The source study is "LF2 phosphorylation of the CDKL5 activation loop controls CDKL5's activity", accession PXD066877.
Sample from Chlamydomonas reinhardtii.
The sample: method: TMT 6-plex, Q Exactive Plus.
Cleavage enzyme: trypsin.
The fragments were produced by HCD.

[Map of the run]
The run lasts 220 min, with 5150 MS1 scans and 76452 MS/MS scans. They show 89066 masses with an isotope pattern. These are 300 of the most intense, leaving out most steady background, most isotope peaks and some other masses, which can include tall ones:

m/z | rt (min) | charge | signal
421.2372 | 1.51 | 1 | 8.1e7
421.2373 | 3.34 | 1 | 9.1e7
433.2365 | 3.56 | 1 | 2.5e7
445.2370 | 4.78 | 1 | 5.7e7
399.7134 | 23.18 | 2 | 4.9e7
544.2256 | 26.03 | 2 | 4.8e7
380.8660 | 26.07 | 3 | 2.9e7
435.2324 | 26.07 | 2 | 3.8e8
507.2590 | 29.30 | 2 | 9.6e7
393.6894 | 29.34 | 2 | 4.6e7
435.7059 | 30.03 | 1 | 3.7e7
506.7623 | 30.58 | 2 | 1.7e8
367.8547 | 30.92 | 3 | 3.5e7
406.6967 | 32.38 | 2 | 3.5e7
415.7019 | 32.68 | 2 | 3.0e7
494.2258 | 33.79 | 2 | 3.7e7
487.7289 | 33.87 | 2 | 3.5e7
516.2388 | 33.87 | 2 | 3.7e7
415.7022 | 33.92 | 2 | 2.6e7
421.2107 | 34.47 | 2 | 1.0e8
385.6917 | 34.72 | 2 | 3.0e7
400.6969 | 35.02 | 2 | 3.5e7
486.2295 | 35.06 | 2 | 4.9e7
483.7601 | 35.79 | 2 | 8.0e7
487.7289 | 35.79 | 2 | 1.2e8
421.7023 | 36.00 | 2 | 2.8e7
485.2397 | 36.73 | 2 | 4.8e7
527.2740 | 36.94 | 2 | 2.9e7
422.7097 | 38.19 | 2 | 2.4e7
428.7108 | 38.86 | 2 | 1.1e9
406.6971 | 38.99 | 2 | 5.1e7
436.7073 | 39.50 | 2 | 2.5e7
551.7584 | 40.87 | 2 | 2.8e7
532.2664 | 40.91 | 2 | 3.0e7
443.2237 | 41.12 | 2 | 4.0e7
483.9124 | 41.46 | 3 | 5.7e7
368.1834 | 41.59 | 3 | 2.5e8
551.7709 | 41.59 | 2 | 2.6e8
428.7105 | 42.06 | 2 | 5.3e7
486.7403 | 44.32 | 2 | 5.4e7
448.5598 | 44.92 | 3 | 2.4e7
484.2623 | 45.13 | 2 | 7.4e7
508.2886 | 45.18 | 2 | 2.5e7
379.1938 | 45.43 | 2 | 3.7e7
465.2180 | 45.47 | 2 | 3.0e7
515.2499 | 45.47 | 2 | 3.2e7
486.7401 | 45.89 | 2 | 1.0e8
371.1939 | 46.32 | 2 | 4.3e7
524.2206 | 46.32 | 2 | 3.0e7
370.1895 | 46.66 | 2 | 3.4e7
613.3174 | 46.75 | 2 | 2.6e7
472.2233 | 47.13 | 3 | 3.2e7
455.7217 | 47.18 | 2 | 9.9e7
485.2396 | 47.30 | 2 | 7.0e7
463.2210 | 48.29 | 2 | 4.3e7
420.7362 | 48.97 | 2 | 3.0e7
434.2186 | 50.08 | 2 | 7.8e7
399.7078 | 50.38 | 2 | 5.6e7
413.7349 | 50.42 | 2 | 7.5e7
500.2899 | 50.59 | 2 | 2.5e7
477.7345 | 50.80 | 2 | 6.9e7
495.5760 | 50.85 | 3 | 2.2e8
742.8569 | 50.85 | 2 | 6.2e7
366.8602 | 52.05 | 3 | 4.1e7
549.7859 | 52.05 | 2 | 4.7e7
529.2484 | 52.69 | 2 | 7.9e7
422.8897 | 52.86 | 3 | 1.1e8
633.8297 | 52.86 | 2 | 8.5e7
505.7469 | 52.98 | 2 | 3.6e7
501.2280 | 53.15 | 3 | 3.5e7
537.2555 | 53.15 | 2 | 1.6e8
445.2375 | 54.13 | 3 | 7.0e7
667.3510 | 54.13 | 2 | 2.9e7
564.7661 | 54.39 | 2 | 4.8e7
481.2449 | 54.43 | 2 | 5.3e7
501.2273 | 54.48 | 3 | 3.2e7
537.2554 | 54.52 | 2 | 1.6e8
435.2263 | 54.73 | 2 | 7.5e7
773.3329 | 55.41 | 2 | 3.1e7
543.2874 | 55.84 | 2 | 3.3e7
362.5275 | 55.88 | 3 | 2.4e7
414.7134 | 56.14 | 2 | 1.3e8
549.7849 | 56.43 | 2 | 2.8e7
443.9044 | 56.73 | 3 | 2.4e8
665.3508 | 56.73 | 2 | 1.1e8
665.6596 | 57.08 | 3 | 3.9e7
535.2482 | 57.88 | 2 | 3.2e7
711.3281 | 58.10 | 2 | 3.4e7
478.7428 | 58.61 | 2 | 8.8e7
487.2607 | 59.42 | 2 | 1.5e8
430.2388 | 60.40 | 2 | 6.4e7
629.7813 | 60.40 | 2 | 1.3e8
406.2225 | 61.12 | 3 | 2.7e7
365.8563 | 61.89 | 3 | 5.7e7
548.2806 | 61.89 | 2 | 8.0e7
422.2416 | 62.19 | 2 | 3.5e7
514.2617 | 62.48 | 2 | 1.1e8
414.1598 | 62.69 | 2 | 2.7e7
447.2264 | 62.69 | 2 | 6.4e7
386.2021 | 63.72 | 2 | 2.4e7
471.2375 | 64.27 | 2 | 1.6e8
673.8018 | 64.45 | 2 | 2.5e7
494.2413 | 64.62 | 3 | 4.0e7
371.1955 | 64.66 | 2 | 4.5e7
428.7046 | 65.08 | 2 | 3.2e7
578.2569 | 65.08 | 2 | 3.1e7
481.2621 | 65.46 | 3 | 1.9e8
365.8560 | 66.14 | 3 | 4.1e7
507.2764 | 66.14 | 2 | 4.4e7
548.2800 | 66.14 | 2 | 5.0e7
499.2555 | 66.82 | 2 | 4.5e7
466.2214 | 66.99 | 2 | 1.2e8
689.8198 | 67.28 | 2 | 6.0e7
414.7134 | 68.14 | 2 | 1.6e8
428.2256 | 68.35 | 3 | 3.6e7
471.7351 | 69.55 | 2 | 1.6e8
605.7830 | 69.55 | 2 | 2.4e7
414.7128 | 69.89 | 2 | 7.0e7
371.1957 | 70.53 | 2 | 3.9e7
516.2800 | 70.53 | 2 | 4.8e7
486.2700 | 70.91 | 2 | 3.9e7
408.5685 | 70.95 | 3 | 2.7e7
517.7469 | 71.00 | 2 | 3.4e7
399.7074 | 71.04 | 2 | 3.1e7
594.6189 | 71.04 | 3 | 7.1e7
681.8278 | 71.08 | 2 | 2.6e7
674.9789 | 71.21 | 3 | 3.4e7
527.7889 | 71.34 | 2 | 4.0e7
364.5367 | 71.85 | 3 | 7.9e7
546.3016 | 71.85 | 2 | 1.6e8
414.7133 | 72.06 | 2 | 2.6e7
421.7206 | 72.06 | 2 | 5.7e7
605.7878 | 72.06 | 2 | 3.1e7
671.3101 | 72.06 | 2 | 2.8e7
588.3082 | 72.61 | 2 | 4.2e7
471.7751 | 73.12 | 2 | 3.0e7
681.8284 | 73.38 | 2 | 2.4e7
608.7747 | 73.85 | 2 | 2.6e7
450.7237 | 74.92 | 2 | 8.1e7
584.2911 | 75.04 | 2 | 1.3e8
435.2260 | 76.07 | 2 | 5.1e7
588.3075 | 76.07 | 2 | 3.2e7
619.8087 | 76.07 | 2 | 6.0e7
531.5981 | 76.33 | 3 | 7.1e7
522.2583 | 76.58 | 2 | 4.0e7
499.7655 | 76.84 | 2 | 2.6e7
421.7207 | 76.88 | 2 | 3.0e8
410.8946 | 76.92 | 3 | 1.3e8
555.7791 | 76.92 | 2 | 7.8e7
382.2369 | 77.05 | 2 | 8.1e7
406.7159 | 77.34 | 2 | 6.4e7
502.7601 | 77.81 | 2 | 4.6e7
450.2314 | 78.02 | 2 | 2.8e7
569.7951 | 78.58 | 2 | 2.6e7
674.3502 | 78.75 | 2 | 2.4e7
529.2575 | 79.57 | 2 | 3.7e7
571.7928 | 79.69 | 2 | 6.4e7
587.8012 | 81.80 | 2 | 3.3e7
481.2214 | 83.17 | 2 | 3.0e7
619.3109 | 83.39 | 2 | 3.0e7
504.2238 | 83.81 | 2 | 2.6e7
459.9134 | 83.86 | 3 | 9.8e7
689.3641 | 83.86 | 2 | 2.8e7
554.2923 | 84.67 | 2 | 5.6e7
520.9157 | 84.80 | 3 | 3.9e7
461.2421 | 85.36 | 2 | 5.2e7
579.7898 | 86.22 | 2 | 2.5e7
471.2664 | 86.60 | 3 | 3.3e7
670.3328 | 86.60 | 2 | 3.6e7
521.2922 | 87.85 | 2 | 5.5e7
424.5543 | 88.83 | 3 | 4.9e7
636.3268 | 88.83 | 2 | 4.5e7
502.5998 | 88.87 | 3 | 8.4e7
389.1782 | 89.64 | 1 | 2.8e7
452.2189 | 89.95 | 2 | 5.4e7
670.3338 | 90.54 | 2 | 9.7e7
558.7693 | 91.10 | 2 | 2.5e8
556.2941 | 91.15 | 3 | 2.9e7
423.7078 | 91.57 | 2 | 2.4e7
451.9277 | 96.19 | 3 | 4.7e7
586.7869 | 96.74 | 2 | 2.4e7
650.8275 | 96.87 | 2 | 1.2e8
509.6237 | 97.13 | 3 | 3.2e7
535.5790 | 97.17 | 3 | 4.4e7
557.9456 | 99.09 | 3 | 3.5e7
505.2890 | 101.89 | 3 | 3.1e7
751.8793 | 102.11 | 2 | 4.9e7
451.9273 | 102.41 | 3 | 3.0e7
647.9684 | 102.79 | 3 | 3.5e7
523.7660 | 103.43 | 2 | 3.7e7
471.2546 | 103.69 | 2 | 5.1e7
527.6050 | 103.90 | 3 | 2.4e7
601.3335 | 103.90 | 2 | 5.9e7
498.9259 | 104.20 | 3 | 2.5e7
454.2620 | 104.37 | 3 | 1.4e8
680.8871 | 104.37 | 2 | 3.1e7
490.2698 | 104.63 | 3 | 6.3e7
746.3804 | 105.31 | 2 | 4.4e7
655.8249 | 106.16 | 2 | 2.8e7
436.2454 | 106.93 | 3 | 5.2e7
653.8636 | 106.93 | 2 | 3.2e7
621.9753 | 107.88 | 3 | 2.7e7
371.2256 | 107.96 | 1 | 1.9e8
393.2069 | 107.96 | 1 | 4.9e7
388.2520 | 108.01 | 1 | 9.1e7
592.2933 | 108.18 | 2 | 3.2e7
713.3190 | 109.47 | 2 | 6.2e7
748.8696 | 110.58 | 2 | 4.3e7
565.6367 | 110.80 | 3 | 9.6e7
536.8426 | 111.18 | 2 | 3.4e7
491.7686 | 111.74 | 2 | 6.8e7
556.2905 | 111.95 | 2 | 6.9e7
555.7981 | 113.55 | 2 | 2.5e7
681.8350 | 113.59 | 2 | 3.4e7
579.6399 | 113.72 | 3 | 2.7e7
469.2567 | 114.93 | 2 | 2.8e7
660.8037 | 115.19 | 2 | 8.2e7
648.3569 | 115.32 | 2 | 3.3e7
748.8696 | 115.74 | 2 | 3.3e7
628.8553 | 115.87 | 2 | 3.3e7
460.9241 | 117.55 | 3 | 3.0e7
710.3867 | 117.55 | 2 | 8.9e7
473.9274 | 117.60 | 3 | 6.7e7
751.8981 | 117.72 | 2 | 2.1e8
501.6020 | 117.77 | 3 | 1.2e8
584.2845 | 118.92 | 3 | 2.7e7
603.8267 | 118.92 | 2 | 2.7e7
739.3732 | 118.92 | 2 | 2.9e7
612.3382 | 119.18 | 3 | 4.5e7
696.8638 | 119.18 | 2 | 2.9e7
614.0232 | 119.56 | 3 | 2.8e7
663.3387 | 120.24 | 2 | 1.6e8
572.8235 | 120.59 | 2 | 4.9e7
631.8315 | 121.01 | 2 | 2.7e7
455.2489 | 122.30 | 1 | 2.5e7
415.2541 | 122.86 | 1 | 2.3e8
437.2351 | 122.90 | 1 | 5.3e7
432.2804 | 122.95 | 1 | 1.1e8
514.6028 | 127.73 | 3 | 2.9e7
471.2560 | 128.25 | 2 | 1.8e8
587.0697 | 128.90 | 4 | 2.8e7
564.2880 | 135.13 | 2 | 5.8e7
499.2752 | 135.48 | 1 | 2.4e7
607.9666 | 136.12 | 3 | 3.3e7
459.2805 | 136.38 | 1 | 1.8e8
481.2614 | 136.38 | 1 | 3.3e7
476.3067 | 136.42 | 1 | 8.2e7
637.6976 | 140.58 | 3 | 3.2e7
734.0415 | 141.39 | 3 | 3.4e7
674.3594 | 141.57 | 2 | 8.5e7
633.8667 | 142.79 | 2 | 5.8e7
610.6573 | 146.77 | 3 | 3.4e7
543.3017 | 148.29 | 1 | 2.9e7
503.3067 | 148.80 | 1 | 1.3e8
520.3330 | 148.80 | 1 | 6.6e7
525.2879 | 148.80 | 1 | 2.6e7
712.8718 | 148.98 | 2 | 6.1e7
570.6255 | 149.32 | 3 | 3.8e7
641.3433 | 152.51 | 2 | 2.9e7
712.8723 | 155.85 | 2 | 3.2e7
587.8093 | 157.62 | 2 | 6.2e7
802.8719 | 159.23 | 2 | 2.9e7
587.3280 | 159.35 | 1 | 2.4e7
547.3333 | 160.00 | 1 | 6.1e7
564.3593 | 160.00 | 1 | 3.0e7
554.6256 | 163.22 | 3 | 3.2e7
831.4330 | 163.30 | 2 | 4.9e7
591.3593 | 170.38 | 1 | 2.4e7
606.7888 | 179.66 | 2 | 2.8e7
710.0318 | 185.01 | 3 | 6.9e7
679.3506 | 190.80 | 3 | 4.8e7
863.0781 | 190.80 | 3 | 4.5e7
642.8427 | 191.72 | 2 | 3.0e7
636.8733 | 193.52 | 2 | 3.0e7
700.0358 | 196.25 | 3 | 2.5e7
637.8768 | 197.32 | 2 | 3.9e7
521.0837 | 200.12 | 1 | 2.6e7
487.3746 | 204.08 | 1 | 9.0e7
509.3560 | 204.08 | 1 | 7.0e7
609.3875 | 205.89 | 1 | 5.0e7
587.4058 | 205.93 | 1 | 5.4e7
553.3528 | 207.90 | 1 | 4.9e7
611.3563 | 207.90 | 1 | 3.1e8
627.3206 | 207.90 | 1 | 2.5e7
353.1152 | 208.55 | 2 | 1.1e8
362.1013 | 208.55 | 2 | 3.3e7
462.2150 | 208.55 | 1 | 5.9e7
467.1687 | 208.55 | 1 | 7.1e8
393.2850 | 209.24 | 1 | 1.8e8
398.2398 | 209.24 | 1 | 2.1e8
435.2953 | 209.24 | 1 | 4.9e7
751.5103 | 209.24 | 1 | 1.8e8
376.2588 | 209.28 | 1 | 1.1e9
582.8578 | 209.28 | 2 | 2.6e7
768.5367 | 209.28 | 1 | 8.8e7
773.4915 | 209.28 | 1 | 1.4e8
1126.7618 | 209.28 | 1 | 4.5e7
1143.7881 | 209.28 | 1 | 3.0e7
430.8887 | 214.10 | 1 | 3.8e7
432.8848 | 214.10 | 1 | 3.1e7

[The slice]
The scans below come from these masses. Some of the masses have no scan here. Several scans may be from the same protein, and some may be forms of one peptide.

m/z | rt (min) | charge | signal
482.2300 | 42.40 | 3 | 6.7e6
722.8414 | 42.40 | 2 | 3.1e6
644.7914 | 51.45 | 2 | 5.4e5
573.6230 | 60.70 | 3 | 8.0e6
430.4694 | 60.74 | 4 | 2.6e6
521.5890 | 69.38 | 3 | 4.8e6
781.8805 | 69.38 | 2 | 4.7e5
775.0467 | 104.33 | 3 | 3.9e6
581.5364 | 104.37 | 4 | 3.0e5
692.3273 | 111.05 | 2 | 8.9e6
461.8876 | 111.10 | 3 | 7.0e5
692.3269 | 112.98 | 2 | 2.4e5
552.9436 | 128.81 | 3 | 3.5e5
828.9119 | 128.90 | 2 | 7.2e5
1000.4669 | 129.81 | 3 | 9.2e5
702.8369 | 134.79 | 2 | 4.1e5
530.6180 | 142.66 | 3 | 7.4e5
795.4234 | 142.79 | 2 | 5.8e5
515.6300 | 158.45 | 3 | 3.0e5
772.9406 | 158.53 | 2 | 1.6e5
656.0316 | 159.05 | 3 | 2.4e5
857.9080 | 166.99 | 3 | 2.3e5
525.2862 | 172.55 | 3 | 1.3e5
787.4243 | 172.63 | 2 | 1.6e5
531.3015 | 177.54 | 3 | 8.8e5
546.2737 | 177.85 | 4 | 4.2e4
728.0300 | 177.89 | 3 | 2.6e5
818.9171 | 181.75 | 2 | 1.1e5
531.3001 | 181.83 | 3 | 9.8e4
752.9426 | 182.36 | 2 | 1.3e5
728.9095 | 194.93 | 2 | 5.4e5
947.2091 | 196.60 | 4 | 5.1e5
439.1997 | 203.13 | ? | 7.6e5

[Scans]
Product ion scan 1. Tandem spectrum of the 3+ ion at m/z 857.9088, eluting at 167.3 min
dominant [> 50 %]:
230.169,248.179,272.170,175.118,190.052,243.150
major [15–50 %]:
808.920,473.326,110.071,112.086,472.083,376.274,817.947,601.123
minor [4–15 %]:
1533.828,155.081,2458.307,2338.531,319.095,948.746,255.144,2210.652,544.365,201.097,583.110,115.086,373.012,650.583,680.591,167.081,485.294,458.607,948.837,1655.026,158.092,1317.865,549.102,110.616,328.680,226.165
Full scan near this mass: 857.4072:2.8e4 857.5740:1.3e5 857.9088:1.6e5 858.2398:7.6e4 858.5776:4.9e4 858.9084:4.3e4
Call: unassigned

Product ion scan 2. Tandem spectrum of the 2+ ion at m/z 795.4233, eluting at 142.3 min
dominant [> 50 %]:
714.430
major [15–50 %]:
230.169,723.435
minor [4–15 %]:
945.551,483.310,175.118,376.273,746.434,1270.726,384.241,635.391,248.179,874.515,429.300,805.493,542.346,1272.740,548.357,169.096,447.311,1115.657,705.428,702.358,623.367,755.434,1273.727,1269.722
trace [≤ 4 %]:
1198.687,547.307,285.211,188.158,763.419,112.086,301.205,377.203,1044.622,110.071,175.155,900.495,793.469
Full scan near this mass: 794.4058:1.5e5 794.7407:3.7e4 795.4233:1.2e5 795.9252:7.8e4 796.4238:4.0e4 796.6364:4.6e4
Call: (tmt)-M(ox)AVAS(ph)GLSTAK(tmt) [confident]
Fragment ions: 230.169 cleaved tag, 945.551 y8-H3PO4, 483.310 b3-CH4SO, 376.273 y1, 746.434 precursor-H3PO4 2+, 384.241 b2-CH4SO, 635.391 y4, 874.515 y7-H3PO4, 429.300 y2-H2O, 805.493 y6, 548.357 y3, 447.311 y2, 1115.657 y10-H3PO4, 547.307 b3, 763.419 precursor-CH4SO 2+, 377.203 b1, 1044.622 y9-H3PO4

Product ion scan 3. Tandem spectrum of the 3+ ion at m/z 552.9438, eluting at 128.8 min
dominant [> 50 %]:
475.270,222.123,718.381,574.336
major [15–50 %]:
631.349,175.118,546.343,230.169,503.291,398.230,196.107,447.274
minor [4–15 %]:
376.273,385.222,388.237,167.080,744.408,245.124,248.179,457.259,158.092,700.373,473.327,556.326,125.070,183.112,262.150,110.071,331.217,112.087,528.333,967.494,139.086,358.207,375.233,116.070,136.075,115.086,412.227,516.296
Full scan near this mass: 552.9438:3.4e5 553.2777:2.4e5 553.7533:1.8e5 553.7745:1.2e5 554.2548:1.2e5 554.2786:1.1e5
Call: (tmt)-TGSVTS(ph)PSGAGALSR [tentative]; or (tmt)-TGSVT(ph)SPSGAGALSR [doubtful]; or (tmt)-TGS(ph)VTSPSGAGALSR [doubtful]
Fragment ions (top candidate): 475.270 b3, 718.381 y8, 574.336 b4, 631.349 y7, 175.118 y1, 546.343 a4, 230.169 cleaved tag, 503.291 y5, 447.274 a3, 388.237 b2, 744.408 b6-H3PO4, 245.124 y2-NH3, 457.259 b3-H2O, 158.092 y1-NH3, 700.373 y8-H2O, 556.326 b4-H2O, 262.150 y2, 331.217 b1, 112.087 R-NH3 immonium, 358.207 y3-NH3, 375.233 y3

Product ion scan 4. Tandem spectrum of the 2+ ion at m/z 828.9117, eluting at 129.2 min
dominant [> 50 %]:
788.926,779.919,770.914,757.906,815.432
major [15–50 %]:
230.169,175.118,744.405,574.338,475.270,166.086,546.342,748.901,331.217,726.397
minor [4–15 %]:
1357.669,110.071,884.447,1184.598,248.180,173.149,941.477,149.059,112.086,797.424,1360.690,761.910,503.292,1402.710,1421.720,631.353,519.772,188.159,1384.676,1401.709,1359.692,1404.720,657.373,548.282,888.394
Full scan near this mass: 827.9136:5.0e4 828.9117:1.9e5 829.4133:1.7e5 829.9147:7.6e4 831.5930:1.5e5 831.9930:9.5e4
Call: (tmt)-TGSVTS(ph)PSGAGALSR [fairly confident]; or (tmt)-TGSVT(ph)SPSGAGALSR [doubtful]
Fragment ions (top candidate): 779.919 precursor-H3PO4 2+, 815.432 y9, 230.169 cleaved tag, 175.118 y1, 744.405 b6-H3PO4, 574.338 b4, 475.270 b3, 546.342 a4, 331.217 b1, 1184.598 b12-H3PO4, 112.086 R-NH3 immonium, 797.424 y9-H2O, 503.292 y5, 631.353 y7, 657.373 b5-H2O

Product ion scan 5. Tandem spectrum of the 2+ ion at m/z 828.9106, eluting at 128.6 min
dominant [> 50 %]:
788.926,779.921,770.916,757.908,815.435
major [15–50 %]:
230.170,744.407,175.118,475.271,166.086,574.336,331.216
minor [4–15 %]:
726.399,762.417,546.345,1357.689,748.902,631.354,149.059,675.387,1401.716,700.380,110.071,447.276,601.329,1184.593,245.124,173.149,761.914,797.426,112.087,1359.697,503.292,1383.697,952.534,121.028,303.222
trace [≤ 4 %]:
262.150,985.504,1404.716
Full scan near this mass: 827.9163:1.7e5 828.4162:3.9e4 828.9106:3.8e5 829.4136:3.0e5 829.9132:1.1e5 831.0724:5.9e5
Same precursor as scan 4. The peaks in common include that scan's b1, b3, b4, y1, y5, y7 and y9.
Call: (tmt)-TGSVTS(ph)PSGAGALSR [leaning]; or (tmt)-TGSVTSPS(ph)GAGALSR [doubtful]
Fragment ions (top candidate): 779.921 precursor-H3PO4 2+, 815.435 y9, 230.170 cleaved tag, 744.407 b6-H3PO4, 175.118 y1, 475.271 b3, 574.336 b4, 331.216 b1, 546.345 a4, 631.354 y7, 675.387 b5, 447.276 a3, 245.124 y2-NH3, 797.426 y9-H2O, 112.087 R-NH3 immonium, 503.292 y5, 303.222 a1, 262.150 y2, 985.504 b9-H3PO4

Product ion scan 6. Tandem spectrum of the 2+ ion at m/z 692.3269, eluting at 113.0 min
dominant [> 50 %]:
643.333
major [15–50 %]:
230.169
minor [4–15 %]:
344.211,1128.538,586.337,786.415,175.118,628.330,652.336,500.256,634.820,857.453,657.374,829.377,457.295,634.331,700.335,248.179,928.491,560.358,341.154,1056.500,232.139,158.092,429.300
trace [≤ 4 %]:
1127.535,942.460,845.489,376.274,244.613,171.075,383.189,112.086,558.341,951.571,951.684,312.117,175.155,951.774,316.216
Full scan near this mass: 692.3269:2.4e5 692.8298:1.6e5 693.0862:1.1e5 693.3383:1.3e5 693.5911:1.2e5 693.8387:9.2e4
Call: (tmt)-NLEAEAAGS(ph)GR [confident]
Fragment ions: 643.333 precursor-H3PO4 2+, 230.169 cleaved tag, 344.211 b1, 586.337 b3, 786.415 b5, 175.118 y1, 500.256 y6-H3PO4, 857.453 b6, 657.374 b4, 829.377 y9-H3PO4, 457.295 b2, 700.335 y8-H3PO4, 928.491 b7, 232.139 y2, 158.092 y1-NH3, 429.300 a2, 942.460 y10-H3PO4, 112.086 R-NH3 immonium, 558.341 a3, 316.216 a1

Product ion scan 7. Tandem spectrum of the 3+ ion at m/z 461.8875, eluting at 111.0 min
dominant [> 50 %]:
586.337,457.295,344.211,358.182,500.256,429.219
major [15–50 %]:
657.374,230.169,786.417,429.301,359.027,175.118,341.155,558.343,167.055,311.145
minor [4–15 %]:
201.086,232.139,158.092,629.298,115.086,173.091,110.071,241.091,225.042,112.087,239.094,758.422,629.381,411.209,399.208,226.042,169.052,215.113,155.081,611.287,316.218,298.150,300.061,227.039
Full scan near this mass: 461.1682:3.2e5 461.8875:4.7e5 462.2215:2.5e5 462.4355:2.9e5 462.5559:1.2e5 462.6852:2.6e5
Same neutral mass as scan 6, at another charge, but 2 min earlier. Shared peaks include that scan's b1, b2, b3, b4, b5, y1 and y2.
Call: (tmt)-NLEAEAAGS(ph)GR [confident]
Fragment ions: 586.337 b3, 457.295 b2, 344.211 b1, 358.182 y4-H3PO4, 500.256 y6-H3PO4, 429.219 y5-H3PO4, 657.374 b4, 230.169 cleaved tag, 786.417 b5, 429.301 a2, 175.118 y1, 558.343 a3, 201.086 int(EA), 232.139 y2, 158.092 y1-NH3, 629.298 y7-H3PO4, 173.091 int(EA-CO), 112.087 R-NH3 immonium, 758.422 a5, 629.381 a4, 215.113 y2-NH3, 316.218 a1

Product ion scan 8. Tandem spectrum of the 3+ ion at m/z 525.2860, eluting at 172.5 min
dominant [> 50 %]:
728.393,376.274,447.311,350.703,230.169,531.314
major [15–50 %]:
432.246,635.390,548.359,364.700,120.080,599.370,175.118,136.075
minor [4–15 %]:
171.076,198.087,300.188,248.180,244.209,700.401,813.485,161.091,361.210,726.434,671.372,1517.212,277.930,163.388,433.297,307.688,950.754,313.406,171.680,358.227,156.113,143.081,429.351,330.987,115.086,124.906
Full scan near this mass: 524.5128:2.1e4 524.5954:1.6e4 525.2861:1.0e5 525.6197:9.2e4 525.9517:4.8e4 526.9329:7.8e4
Relative to scan 2, this peptide measures about 16.00 Da lighter. Shared peaks include scan 2's y1, y2, y3 and y4. Shifted by that mass: scan 2's b1 to 361.210, b3 to 531.314.
Call: (tmt)-MAVAS(ph)GLSTAK(tmt) [confident]
Fragment ions: 728.393 b6-H3PO4, 376.274 y1, 447.311 y2, 230.169 cleaved tag, 531.314 b3, 432.246 b2, 635.390 y4, 548.359 y3, 361.210 b1, 671.372 b5-H3PO4

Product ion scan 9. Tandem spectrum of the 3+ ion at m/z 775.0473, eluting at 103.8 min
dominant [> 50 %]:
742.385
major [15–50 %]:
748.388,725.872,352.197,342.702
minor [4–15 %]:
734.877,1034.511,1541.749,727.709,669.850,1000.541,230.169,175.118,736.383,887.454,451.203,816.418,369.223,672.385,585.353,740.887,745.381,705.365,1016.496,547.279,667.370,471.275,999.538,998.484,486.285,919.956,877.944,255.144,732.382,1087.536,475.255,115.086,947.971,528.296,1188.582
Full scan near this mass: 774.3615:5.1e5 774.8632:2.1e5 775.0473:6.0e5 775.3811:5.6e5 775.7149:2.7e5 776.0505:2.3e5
Call: (tmt)-TAS(ph)GRPGAGATAEAATTSSPPR [fairly confident]; or (tmt)-T(ph)ASGRPGAGATAEAATTSSPPR [doubtful]
Fragment ions (top candidate): 742.385 precursor-H3PO4 3+, 352.197 y3-NH3, 342.702 b5-H3PO4 2+, 1541.749 y17, 669.850 b13-H3PO4 2+, 230.169 cleaved tag, 175.118 y1, 887.454 y9, 816.418 y8, 369.223 y3, 740.887 b15-H3PO4 2+, 745.381 y7, 705.365 b14-H3PO4 2+, 1016.496 y10, 471.275 b3-H3PO4, 998.484 y10-H2O, 877.944 y19 2+, 255.144 y2-NH3, 1087.536 y11, 947.971 y21-H3PO4 2+, 528.296 b4-H3PO4, 1188.582 y12

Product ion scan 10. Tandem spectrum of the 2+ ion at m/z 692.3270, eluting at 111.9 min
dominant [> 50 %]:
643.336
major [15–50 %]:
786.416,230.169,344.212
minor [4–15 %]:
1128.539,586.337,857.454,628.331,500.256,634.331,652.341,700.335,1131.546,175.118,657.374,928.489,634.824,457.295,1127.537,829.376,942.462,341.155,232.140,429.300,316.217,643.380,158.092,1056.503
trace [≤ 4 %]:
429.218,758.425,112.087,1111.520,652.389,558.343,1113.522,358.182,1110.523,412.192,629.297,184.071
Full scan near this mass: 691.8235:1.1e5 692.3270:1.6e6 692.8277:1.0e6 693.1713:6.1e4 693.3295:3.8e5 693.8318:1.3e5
The same precursor as scan 6. Recurring here: scan 6's b2, b3, b4, b5, b6, b7, y1 and y2.
Call: (tmt)-NLEAEAAGS(ph)GR [confident]
Fragment ions: 643.336 precursor-H3PO4 2+, 786.416 b5, 230.169 cleaved tag, 344.212 b1, 586.337 b3, 857.454 b6, 500.256 y6-H3PO4, 700.335 y8-H3PO4, 175.118 y1, 657.374 b4, 928.489 b7, 457.295 b2, 829.376 y9-H3PO4, 942.462 y10-H3PO4, 232.140 y2, 429.300 a2, 316.217 a1, 158.092 y1-NH3, 429.218 y5-H3PO4, 758.425 a5, 112.087 R-NH3 immonium, 558.343 a3, 358.182 y4-H3PO4, 629.297 y7-H3PO4

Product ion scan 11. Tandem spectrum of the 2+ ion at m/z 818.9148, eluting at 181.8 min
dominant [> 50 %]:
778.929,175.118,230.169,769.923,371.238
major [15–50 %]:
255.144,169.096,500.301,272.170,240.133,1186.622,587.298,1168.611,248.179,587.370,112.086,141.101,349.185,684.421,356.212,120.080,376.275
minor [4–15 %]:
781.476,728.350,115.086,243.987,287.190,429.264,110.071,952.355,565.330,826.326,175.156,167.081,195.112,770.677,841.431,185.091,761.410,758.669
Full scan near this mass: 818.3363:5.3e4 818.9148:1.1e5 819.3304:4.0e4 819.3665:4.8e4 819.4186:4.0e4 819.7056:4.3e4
Call: (tmt)-GS(ph)GSNNIVLDVPR [leaning]; or (tmt)-GSGS(ph)NNIVLDVPR [doubtful]
Fragment ions (top candidate): 175.118 y1, 230.169 cleaved tag, 769.923 precursor-H3PO4 2+, 371.238 y3, 255.144 y2-NH3, 272.170 y2, 1168.611 b10-H3PO4, 112.086 R-NH3 immonium, 356.212 b2-H3PO4, 728.350 b6-H3PO4, 287.190 b1, 826.326 b6, 841.431 b7-H3PO4

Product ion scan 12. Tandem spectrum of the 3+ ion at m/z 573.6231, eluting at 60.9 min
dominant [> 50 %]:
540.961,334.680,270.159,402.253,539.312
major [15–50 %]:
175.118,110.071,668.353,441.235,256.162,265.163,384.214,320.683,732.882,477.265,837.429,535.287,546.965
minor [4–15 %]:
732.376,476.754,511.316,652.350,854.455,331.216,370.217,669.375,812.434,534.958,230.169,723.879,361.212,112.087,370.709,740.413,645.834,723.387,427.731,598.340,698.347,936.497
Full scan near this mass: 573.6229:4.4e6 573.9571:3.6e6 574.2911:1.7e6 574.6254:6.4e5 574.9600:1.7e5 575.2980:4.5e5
Call: (tmt)-TAHEVNAAS(ph)PTRR [leaning]; or (tmt)-TAHEVNAASPT(ph)RR [doubtful]
Fragment ions (top candidate): 540.961 precursor-H3PO4 3+, 334.680 b4 2+, 270.159 b3 2+, 402.253 b2, 539.312 b3, 175.118 y1, 110.071 H immonium, 668.353 b4, 441.235 b6 2+, 265.163 y4 2+, 384.214 b5 2+, 477.265 y9-H3PO4 2+, 476.754 b7 2+, 511.316 a3, 854.455 y8-H3PO4, 331.216 b1, 669.375 y6-H3PO4, 230.169 cleaved tag, 723.879 b12-H3PO4 2+, 112.087 R-NH3 immonium, 370.709 y7-H3PO4 2+, 740.413 y7-H3PO4, 645.834 b11-H3PO4 2+, 427.731 y8-H3PO4 2+, 598.340 y5-H3PO4

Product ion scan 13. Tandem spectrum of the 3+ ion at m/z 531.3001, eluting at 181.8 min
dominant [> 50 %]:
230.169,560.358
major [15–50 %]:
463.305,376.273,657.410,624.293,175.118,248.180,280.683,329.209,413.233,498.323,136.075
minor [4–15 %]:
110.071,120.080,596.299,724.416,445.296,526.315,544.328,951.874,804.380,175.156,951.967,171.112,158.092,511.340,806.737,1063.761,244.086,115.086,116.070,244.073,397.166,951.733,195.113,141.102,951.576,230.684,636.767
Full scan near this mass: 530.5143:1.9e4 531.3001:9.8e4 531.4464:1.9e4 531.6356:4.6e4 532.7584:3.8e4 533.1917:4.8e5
Call: (tmt)-S(ph)NLPTIPPSK(tmt) [confident]
Fragment ions: 230.169 cleaved tag, 560.358 y3, 463.305 y2, 376.273 y1, 657.410 y4, 624.293 b3, 280.683 y3 2+, 329.209 y4 2+, 413.233 b2-H3PO4, 596.299 a3, 724.416 b5-H3PO4, 445.296 y2-H2O, 526.315 b3-H3PO4, 804.380 b5-H2O, 397.166 b1, 195.113 int(PP), 951.576 y7-NH3

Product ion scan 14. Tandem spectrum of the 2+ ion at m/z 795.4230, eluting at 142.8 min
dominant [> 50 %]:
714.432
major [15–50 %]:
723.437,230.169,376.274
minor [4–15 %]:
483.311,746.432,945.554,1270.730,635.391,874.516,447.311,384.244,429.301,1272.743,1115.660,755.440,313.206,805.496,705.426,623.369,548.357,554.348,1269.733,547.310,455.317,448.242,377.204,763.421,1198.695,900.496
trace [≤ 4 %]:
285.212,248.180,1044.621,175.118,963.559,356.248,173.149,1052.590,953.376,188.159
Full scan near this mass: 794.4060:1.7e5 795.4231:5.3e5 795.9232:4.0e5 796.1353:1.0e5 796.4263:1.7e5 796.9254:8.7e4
Same precursor as scan 2. Shared peaks include scan 2's b1, b3, y1, y2, y3, y4 and y6.
Call: (tmt)-M(ox)AVAS(ph)GLSTAK(tmt) [confident]
Fragment ions: 230.169 cleaved tag, 376.274 y1, 483.311 b3-CH4SO, 746.432 precursor-H3PO4 2+, 945.554 y8-H3PO4, 635.391 y4, 874.516 y7-H3PO4, 447.311 y2, 384.244 b2-CH4SO, 429.301 y2-H2O, 1115.660 y10-H3PO4, 805.496 y6, 548.357 y3, 554.348 b4-CH4SO, 547.310 b3, 448.242 b2, 377.204 b1, 763.421 precursor-CH4SO 2+, 1044.621 y9-H3PO4

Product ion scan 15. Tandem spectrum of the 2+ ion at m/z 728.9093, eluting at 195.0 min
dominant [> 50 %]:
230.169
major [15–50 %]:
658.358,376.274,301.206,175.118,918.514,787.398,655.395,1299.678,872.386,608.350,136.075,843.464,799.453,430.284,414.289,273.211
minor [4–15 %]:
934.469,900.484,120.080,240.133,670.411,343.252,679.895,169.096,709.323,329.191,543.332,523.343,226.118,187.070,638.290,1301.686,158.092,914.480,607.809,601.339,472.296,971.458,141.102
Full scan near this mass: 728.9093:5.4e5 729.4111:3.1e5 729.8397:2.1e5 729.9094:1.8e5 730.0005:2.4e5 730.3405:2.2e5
Call: (tmt)-ALEDEFFK(tmt) [confident]
Fragment ions: 230.169 cleaved tag, 658.358 b4, 376.274 y1, 301.206 b1, 787.398 b5, 799.453 y4, 414.289 b2, 273.211 a1, 934.469 b6, 120.080 F immonium, 670.411 y3, 543.332 b3, 523.343 y2, 914.480 y5

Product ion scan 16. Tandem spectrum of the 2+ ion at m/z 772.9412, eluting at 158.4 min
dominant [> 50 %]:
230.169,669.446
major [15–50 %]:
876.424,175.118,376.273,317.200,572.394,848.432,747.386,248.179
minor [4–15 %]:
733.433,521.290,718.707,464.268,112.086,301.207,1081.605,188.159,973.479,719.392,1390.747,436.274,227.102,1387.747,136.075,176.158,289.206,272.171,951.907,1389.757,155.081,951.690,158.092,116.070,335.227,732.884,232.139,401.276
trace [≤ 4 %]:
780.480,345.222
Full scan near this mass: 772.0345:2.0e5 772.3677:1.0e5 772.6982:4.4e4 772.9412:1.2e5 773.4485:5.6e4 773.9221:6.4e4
Call: (tmt)-SFGPEEPPVK(tmt) [confident]
Fragment ions: 230.169 cleaved tag, 669.446 y4, 876.424 b6, 376.273 y1, 317.200 b1, 572.394 y3, 848.432 a6, 747.386 b5, 521.290 b3, 464.268 b2, 1081.605 y8, 973.479 b7, 719.392 a5, 436.274 a2, 227.102 int(PE), 289.206 a1, 155.081 int(GP), 780.480 y5-H2O

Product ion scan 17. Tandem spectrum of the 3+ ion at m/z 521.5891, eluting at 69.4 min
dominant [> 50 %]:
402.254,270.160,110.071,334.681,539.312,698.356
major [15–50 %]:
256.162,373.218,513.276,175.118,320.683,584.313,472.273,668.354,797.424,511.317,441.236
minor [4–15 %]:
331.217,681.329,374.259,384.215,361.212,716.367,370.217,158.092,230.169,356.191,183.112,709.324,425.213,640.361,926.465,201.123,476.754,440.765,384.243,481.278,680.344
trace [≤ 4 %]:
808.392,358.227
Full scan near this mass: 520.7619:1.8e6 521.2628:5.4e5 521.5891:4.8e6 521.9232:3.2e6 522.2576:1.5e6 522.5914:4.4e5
Call: (tmt)-TAHEVNAAS(ph)PTR [confident]
Fragment ions: 402.254 b2, 270.160 b3 2+, 110.071 H immonium, 334.681 b4 2+, 539.312 b3, 698.356 y7-H3PO4, 373.218 y3, 513.276 y5-H3PO4, 175.118 y1, 584.313 y6-H3PO4, 668.354 b4, 797.424 y8-H3PO4, 511.317 a3, 441.236 b6 2+, 331.217 b1, 374.259 a2, 384.215 b5 2+, 158.092 y1-NH3, 230.169 cleaved tag, 356.191 y3-NH3, 640.361 a4, 926.465 y9-H3PO4, 476.754 b7 2+, 384.243 b2-H2O

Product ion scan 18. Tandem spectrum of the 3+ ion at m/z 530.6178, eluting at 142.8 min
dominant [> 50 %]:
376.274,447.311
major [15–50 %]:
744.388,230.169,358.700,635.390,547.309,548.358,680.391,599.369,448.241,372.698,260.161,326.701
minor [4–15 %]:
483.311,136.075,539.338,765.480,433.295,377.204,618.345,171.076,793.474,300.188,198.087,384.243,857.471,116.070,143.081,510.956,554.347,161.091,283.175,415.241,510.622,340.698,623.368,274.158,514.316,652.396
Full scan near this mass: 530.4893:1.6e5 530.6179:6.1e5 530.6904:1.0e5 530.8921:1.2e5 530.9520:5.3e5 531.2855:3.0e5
The same neutral mass as scan 14, at another charge and at about the same time. The peaks in common include that scan's b1, b2, b3, y1, y2, y3 and y4.
Call: (tmt)-M(ox)AVAS(ph)GLSTAK(tmt) [confident]
Fragment ions: 376.274 y1, 447.311 y2, 744.388 b6-H3PO4, 230.169 cleaved tag, 635.390 y4, 547.309 b3, 548.358 y3, 448.241 b2, 483.311 b3-CH4SO, 377.204 b1, 618.345 b4, 384.243 b2-CH4SO, 857.471 b7-H3PO4, 554.347 b4-CH4SO

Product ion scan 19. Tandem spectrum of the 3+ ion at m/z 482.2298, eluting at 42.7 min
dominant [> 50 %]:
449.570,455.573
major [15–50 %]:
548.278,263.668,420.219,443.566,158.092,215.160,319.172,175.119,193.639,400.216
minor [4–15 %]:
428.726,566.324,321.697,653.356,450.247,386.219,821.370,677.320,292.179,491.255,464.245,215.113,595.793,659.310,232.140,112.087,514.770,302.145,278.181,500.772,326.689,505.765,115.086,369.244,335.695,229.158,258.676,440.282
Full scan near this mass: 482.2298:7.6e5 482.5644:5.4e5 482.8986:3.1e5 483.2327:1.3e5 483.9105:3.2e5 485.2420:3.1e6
Call: (tmt)-RAS(ph)GSEGATSGR [confident]
Fragment ions: 449.570 precursor-H3PO4 3+, 548.278 y6, 263.668 b3-H3PO4 2+, 420.219 y4, 158.092 y1-NH3, 319.172 y3, 175.119 y1, 193.639 b1 2+, 400.216 b6-H3PO4 2+, 428.726 b7-H3PO4 2+, 821.370 y9, 677.320 y7, 292.179 b4-H3PO4 2+, 491.255 y5, 464.245 b8-H3PO4 2+, 215.113 y2-NH3, 659.310 y7-H2O, 232.140 y2, 112.087 R-NH3 immonium, 514.770 b9-H3PO4 2+, 302.145 y3-NH3, 335.695 b5-H3PO4 2+, 229.158 b2 2+, 440.282 b2-NH3

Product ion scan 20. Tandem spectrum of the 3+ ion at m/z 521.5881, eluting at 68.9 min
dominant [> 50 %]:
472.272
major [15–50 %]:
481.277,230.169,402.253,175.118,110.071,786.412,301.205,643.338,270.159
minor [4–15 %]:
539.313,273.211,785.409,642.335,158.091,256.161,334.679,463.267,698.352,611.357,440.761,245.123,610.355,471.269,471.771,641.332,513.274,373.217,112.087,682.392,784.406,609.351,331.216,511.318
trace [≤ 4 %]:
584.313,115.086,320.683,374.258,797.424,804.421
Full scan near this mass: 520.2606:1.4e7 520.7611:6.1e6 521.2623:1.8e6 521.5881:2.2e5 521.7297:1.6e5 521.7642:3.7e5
Same precursor as scan 17. Recurring here: scan 17's b1, b2, b3, b3 2+, b4 2+, y1 and y3.
Call: (tmt)-TAHEVNAAS(ph)PTR [confident]
Fragment ions: 230.169 cleaved tag, 402.253 b2, 175.118 y1, 110.071 H immonium, 270.159 b3 2+, 539.313 b3, 158.091 y1-NH3, 334.679 b4 2+, 698.352 y7-H3PO4, 513.274 y5-H3PO4, 373.217 y3, 112.087 R-NH3 immonium, 331.216 b1, 511.318 a3, 584.313 y6-H3PO4, 374.258 a2, 797.424 y8-H3PO4

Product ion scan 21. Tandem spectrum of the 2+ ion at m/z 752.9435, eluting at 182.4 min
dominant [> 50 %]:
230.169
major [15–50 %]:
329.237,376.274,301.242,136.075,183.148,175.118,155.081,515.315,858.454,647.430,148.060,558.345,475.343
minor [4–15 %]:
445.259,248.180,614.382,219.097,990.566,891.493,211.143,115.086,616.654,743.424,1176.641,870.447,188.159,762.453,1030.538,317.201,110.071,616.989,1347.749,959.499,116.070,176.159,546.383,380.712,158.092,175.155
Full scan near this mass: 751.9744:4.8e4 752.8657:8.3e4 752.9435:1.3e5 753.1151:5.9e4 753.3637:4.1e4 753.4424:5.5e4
Call: (tmt)-VWVEDTAVK(tmt) [confident]
Fragment ions: 230.169 cleaved tag, 329.237 b1, 376.274 y1, 301.242 a1, 515.315 b2, 858.454 b5, 647.430 y4, 475.343 y2, 614.382 b3, 990.566 y7, 891.493 y6, 743.424 b4, 1176.641 y8, 762.453 y5, 1030.538 b7, 959.499 b6, 546.383 y3

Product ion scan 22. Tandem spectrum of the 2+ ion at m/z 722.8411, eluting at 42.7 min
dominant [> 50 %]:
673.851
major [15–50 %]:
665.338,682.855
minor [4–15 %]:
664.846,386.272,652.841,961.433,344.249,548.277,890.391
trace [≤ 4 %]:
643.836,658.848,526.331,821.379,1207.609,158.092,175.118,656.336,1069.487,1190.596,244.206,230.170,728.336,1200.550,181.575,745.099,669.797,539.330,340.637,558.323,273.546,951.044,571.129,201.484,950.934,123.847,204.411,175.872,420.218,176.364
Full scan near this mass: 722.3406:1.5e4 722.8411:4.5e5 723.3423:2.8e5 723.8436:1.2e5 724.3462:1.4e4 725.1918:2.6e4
Same neutral mass as scan 19, in a different charge state and at about the same time. Recurring here: scan 19's y1, y4, y6 and y9.
Call: (tmt)-RAS(ph)GSEGATSGR [fairly confident]
Fragment ions: 673.851 precursor-H3PO4 2+, 386.272 b1, 961.433 y11-H3PO4, 548.277 y6, 890.391 y10-H3PO4, 526.331 b3-H3PO4, 821.379 y9, 158.092 y1-NH3, 175.118 y1, 230.170 cleaved tag, 420.218 y4

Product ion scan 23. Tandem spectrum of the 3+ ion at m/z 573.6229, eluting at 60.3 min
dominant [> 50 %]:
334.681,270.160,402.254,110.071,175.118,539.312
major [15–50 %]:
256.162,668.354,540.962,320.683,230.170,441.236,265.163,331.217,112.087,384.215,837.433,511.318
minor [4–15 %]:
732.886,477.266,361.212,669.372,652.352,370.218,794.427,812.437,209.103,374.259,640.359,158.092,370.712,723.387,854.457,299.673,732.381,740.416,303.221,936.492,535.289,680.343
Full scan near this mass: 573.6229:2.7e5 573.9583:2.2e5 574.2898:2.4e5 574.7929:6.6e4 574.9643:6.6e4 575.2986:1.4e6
Compared with scan 17, this peptide measures about 156.10 Da heavier. The peaks in common include that scan's b2, b3, b3 2+, b4, b4 2+, b5 2+, b6 2+ and y1.
Call: (tmt)-TAHEVNAAS(ph)PTRR [fairly confident]; or (tmt)-TAHEVNAASPT(ph)RR [doubtful]
Fragment ions (top candidate): 334.681 b4 2+, 270.160 b3 2+, 402.254 b2, 110.071 H immonium, 175.118 y1, 539.312 b3, 668.354 b4, 540.962 precursor-H3PO4 3+, 230.170 cleaved tag, 441.236 b6 2+, 265.163 y4 2+, 331.217 b1, 112.087 R-NH3 immonium, 384.215 b5 2+, 511.318 a3, 477.266 y9-H3PO4 2+, 669.372 y6-H3PO4, 209.103 int(AH), 374.259 a2, 640.359 a4, 158.092 y1-NH3, 370.712 y7-H3PO4 2+, 854.457 y8-H3PO4, 299.673 y5-H3PO4 2+, 740.416 y7-H3PO4, 303.221 a1

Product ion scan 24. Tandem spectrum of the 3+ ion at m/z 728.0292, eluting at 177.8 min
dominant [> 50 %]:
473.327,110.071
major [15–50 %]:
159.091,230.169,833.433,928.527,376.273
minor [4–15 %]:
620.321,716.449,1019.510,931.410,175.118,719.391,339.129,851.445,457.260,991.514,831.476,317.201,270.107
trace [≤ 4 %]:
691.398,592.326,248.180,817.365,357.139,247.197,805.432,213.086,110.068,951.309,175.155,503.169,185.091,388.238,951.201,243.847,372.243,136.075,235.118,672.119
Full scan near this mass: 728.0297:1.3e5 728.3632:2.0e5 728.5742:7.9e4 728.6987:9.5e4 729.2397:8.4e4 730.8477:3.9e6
Call: (tmt)-SAS(ph)YVNWHPDGSVPK(tmt) [confident]
Fragment ions: 473.327 y2, 110.071 H immonium, 159.091 W immonium, 230.169 cleaved tag, 833.433 b6-H3PO4, 928.527 y7, 376.273 y1, 620.321 b4-H3PO4, 716.449 y5, 1019.510 b7-H3PO4, 931.410 b6, 719.391 b5-H3PO4, 457.260 b3-H3PO4, 831.476 y6, 317.201 b1, 270.107 int(PDG), 817.365 b5, 357.139 int(PDGS), 213.086 int(PD), 185.091 int(PD-CO), 388.238 b2, 136.075 Y immonium, 235.118 int(HP)

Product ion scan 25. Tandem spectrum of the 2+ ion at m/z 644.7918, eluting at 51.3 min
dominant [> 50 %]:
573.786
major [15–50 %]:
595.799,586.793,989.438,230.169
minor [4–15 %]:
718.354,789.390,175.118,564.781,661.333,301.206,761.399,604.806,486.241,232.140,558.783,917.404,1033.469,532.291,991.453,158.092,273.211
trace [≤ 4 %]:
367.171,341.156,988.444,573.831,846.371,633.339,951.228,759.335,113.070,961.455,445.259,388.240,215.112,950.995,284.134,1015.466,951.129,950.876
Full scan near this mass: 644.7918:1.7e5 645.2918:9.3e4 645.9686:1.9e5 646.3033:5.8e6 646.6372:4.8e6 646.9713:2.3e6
Call: (tmt)-ASGSEGATS(ph)GR [fairly confident]; or (tmt)-ASGSEGAT(ph)SGR [doubtful]
Fragment ions (top candidate): 595.799 precursor-H3PO4 2+, 230.169 cleaved tag, 718.354 b6, 789.390 b7, 175.118 y1, 661.333 b5, 301.206 b1, 761.399 a7, 232.140 y2, 532.291 b4, 158.092 y1-NH3, 273.211 a1, 633.339 a5, 445.259 b3, 388.240 b2, 215.112 y2-NH3

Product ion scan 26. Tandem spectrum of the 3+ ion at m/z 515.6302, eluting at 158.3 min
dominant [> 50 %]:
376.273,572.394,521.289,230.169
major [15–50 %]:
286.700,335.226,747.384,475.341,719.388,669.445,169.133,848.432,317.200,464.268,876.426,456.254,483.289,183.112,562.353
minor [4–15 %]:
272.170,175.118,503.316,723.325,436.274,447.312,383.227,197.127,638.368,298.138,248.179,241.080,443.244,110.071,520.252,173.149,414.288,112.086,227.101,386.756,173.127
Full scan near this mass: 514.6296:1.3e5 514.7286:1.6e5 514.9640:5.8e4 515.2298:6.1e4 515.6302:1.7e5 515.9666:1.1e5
The same neutral mass as scan 16, at another charge and at about the same time. Shared peaks include that scan's b1, b2, b3, b5, b6, y1, y3 and y4.
Call: (tmt)-SFGPEEPPVK(tmt) [confident]
Fragment ions: 376.273 y1, 572.394 y3, 521.289 b3, 230.169 cleaved tag, 286.700 y3 2+, 335.226 y4 2+, 747.384 b5, 475.341 y2, 719.388 a5, 669.445 y4, 169.133 int(PV-CO), 848.432 a6, 317.200 b1, 464.268 b2, 876.426 b6, 436.274 a2, 197.127 int(PV), 227.101 int(PE)

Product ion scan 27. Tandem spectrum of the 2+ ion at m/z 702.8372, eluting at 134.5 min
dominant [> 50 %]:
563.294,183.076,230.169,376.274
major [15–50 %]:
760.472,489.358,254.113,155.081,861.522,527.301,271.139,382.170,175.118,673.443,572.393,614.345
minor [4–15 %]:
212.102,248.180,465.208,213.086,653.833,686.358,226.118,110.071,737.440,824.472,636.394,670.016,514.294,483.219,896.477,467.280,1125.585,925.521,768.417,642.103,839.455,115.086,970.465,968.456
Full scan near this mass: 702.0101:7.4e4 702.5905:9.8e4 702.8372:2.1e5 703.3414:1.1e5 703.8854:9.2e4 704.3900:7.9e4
Call: (ac)-S(ph)AAQTSTM(ox)LK(tmt) [confident]
Fragment ions: 183.076 b2-H3PO4, 230.169 cleaved tag, 376.274 y1, 760.472 y5-CH4SO, 489.358 y2, 254.113 b3-H3PO4, 861.522 y6-CH4SO, 271.139 int(AAQ), 382.170 b4-H3PO4, 673.443 y4-CH4SO, 572.393 y3-CH4SO, 737.440 y4, 824.472 y5, 636.394 y3, 483.219 b5-H3PO4, 925.521 y6

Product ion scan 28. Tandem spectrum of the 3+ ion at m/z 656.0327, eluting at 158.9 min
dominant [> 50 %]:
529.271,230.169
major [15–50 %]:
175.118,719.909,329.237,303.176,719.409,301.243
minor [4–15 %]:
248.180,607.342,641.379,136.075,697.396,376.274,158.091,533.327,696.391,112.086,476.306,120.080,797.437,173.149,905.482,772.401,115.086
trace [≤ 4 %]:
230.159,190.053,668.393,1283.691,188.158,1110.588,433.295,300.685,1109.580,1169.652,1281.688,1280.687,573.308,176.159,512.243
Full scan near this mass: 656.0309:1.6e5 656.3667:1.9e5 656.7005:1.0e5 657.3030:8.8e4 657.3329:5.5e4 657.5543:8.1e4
Call: (tmt)-VFGYTPAK(tmt)DPEGAR [confident]
Fragment ions: 529.271 y5, 230.169 cleaved tag, 175.118 y1, 719.909 b9 2+ M+1, 329.237 b1, 303.176 y3, 719.409 b9 2+, 301.243 a1, 641.379 int(PAK(tmt)D), 136.075 Y immonium, 158.091 y1-NH3, 533.327 b3, 696.391 b4, 112.086 R-NH3 immonium, 476.306 b2, 120.080 F immonium, 797.437 b5, 668.393 a4, 1169.652 y9, 512.243 y5-NH3

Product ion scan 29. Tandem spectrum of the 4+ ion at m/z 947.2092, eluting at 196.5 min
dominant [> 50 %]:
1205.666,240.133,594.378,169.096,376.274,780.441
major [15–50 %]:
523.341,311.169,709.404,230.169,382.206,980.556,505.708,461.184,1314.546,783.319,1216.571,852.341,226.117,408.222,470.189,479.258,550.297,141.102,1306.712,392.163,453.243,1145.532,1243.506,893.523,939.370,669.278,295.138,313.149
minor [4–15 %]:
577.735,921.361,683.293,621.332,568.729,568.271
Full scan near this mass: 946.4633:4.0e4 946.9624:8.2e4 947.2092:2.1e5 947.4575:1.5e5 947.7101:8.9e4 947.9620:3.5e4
Call: (tmt)-SGS(ph)AGGGSSASGAAPAAPAAAAADDATATPQSLADAFK(tmt) via the M+1 peak [leaning]; or (tmt)-S(ph)GSAGGGSSASGAAPAAPAAAAADDATATPQSLADAFK(tmt) via the M+1 peak [doubtful]
Fragment ions (top candidate): 1205.666 y9, 240.133 int(AAP), 594.378 y3, 169.096 int(AP), 376.274 y1, 780.441 y5, 523.341 y2, 311.169 int(AAPA), 709.404 y4, 230.169 cleaved tag, 382.206 y5-NH3 2+, 980.556 y7, 1314.546 b14, 783.319 b7, 1216.571 b14-H3PO4, 852.341 b8-H2O, 226.117 int(PQ), 408.222 int(PAAPA), 479.258 int(PAAPAA), 141.102 int(AP-CO), 1306.712 y10, 453.243 int(PAAAAA), 1145.532 b13-H3PO4, 1243.506 b13, 893.523 y6, 939.370 b9-H2O, 669.278 b5, 295.138 int(PQS-H2O), 313.149 int(PQS)

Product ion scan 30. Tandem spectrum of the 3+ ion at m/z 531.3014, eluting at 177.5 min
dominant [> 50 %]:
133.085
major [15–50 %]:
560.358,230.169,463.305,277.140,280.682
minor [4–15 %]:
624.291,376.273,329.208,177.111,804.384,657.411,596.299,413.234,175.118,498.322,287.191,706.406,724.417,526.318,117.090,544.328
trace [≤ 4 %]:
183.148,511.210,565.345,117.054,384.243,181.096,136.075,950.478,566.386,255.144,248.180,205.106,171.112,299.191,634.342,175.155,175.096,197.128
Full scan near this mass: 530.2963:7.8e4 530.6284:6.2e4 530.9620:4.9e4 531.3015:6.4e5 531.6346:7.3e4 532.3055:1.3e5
Same precursor as scan 13, but 4 min earlier. Recurring here: scan 13's b3, y1, y2, y3, y3 2+, y4 and y4 2+.
Call: (tmt)-S(ph)NLPTIPPSK(tmt) [confident]
Fragment ions: 560.358 y3, 230.169 cleaved tag, 463.305 y2, 280.682 y3 2+, 624.291 b3, 376.273 y1, 329.208 y4 2+, 804.384 b5-H2O, 657.411 y4, 596.299 a3, 413.234 b2-H3PO4, 724.417 b5-H3PO4, 526.318 b3-H3PO4, 511.210 b2

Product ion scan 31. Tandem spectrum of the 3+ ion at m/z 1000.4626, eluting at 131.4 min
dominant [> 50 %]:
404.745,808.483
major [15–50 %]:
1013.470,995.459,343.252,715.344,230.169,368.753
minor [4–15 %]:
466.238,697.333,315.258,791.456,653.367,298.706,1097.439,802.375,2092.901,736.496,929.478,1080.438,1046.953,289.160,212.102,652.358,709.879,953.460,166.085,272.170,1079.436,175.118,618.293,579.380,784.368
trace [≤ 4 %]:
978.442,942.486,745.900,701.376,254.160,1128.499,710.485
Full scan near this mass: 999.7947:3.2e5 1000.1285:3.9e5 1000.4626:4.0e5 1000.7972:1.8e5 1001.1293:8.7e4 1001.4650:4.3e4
Call: not identified

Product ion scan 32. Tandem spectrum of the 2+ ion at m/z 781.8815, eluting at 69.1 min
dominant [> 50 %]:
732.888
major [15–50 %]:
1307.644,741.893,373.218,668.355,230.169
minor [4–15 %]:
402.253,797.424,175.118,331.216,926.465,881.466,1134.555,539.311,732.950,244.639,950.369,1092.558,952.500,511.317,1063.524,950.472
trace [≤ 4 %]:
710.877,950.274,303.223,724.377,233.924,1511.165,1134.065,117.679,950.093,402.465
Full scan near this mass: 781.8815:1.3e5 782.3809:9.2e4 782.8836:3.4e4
Same neutral mass as scan 17, at another charge and at about the same time. The peaks in common include that scan's b1, b2, b3, b4, y1 and y3.
Call: (tmt)-TAHEVNAAS(ph)PTR [confident]
Fragment ions: 732.888 precursor-H3PO4 2+, 373.218 y3, 668.355 b4, 230.169 cleaved tag, 402.253 b2, 797.424 y8-H3PO4, 175.118 y1, 331.216 b1, 926.465 y9-H3PO4, 881.466 b6, 1134.555 y11-H3PO4, 539.311 b3, 1092.558 b9-H3PO4, 952.500 b7, 511.317 a3, 1063.524 y10-H3PO4, 303.223 a1

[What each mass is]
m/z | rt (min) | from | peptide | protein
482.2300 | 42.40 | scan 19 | (tmt)-RAS(ph)GSEGATSGR | histone deacetylase (A0A2K3D7S0)
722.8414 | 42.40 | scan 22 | (tmt)-RAS(ph)GSEGATSGR | histone deacetylase (A0A2K3D7S0)
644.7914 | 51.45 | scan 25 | (tmt)-ASGSEGATS(ph)GR (site uncertain) | histone deacetylase (A0A2K3D7S0)
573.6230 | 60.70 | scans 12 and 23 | (tmt)-TAHEVNAAS(ph)PTRR (site uncertain) | CFAP77
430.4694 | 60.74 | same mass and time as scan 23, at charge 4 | (tmt)-TAHEVNAAS(ph)PTRR (site uncertain) | CFAP77
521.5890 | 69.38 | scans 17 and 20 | (tmt)-TAHEVNAAS(ph)PTR | CFAP77
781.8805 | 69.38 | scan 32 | (tmt)-TAHEVNAAS(ph)PTR | CFAP77
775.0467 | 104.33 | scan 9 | (tmt)-TAS(ph)GRPGAGATAEAATTSSPPR (site uncertain) | Uncharacterized protein (A0A2K3CUC8)
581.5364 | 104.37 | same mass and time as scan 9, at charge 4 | (tmt)-TAS(ph)GRPGAGATAEAATTSSPPR (site uncertain) | Uncharacterized protein (A0A2K3CUC8)
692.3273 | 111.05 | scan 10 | (tmt)-NLEAEAAGS(ph)GR | CFAP77
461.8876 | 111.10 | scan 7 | (tmt)-NLEAEAAGS(ph)GR | CFAP77
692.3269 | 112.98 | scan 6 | (tmt)-NLEAEAAGS(ph)GR | CFAP77
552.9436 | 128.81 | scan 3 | (tmt)-TGSVTS(ph)PSGAGALSR (site uncertain) | Uncharacterized protein (A0A2K3CUC8)
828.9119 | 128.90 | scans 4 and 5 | (tmt)-TGSVTS(ph)PSGAGALSR (site uncertain) | Uncharacterized protein (A0A2K3CUC8)
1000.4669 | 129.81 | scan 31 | unknown | -
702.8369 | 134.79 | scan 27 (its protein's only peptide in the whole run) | (ac)-S(ph)AAQTSTM(ox)LK(tmt) | Flagellar-associated protein (A8JEJ6) (rests on one peptide)
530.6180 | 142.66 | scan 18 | (tmt)-M(ox)AVAS(ph)GLSTAK(tmt) | CFAP77
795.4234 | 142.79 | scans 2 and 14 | (tmt)-M(ox)AVAS(ph)GLSTAK(tmt) | CFAP77
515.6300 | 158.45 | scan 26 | (tmt)-SFGPEEPPVK(tmt) | CFAP77
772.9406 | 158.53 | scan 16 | (tmt)-SFGPEEPPVK(tmt) | CFAP77
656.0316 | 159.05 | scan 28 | (tmt)-VFGYTPAK(tmt)DPEGAR | CFAP77
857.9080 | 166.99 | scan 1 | unknown | -
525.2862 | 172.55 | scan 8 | (tmt)-MAVAS(ph)GLSTAK(tmt) | CFAP77
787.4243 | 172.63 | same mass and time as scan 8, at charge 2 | (tmt)-MAVAS(ph)GLSTAK(tmt) | CFAP77
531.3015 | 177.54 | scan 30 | (tmt)-S(ph)NLPTIPPSK(tmt) | CFAP77
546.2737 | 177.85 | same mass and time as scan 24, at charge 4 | (tmt)-SAS(ph)YVNWHPDGSVPK(tmt) | ODA6
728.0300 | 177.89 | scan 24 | (tmt)-SAS(ph)YVNWHPDGSVPK(tmt) | ODA6
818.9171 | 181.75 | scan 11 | (tmt)-GS(ph)GSNNIVLDVPR (site uncertain) | Uncharacterized protein (A0A2K3CUC8)
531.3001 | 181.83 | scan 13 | (tmt)-S(ph)NLPTIPPSK(tmt) | CFAP77
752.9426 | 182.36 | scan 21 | (tmt)-VWVEDTAVK(tmt) | ODA6
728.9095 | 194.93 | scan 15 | (tmt)-ALEDEFFK(tmt) | ODA6
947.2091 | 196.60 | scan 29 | (tmt)-SGS(ph)AGGGSSASGAAPAAPAAAAADDATATPQSLADAFK(tmt) via the M+1 peak (site uncertain) | histone deacetylase (A0A2K3D7S0)
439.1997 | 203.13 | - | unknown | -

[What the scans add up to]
- Scans 2, 6, 7, 8, 10, 12, 13, 14, 16, 17, 18, 20, 23, 26, 28, 30 and 32: 7 peptides of Cilia- and flagella-associated protein 77 (CFAP77, A8IB22). These scans cover residues 52-65, 95-105, 121-143, 162-171 and 186-196 of its 270 residues.
- Scans 3, 4, 5, 9 and 11: 3 peptides of Uncharacterized protein (CHLRE_16g669000v5, A0A2K3CUC8). These scans cover residues 113-125, 156-177 and 299-313 of its 973 residues.
- Scans 15, 21 and 24: 3 peptides of Dynein, 70 kDa intermediate chain, flagellar outer arm (ODA6, P27766). These scans cover residues 163-177, 388-396 and 541-548 of its 567 residues.
- Scans 19, 22, 25 and 29: 3 peptides of histone deacetylase (CHLRE_11g467706v5, A0A2K3D7S0). These scans cover residues 568-579 and 582-619 of its 818 residues.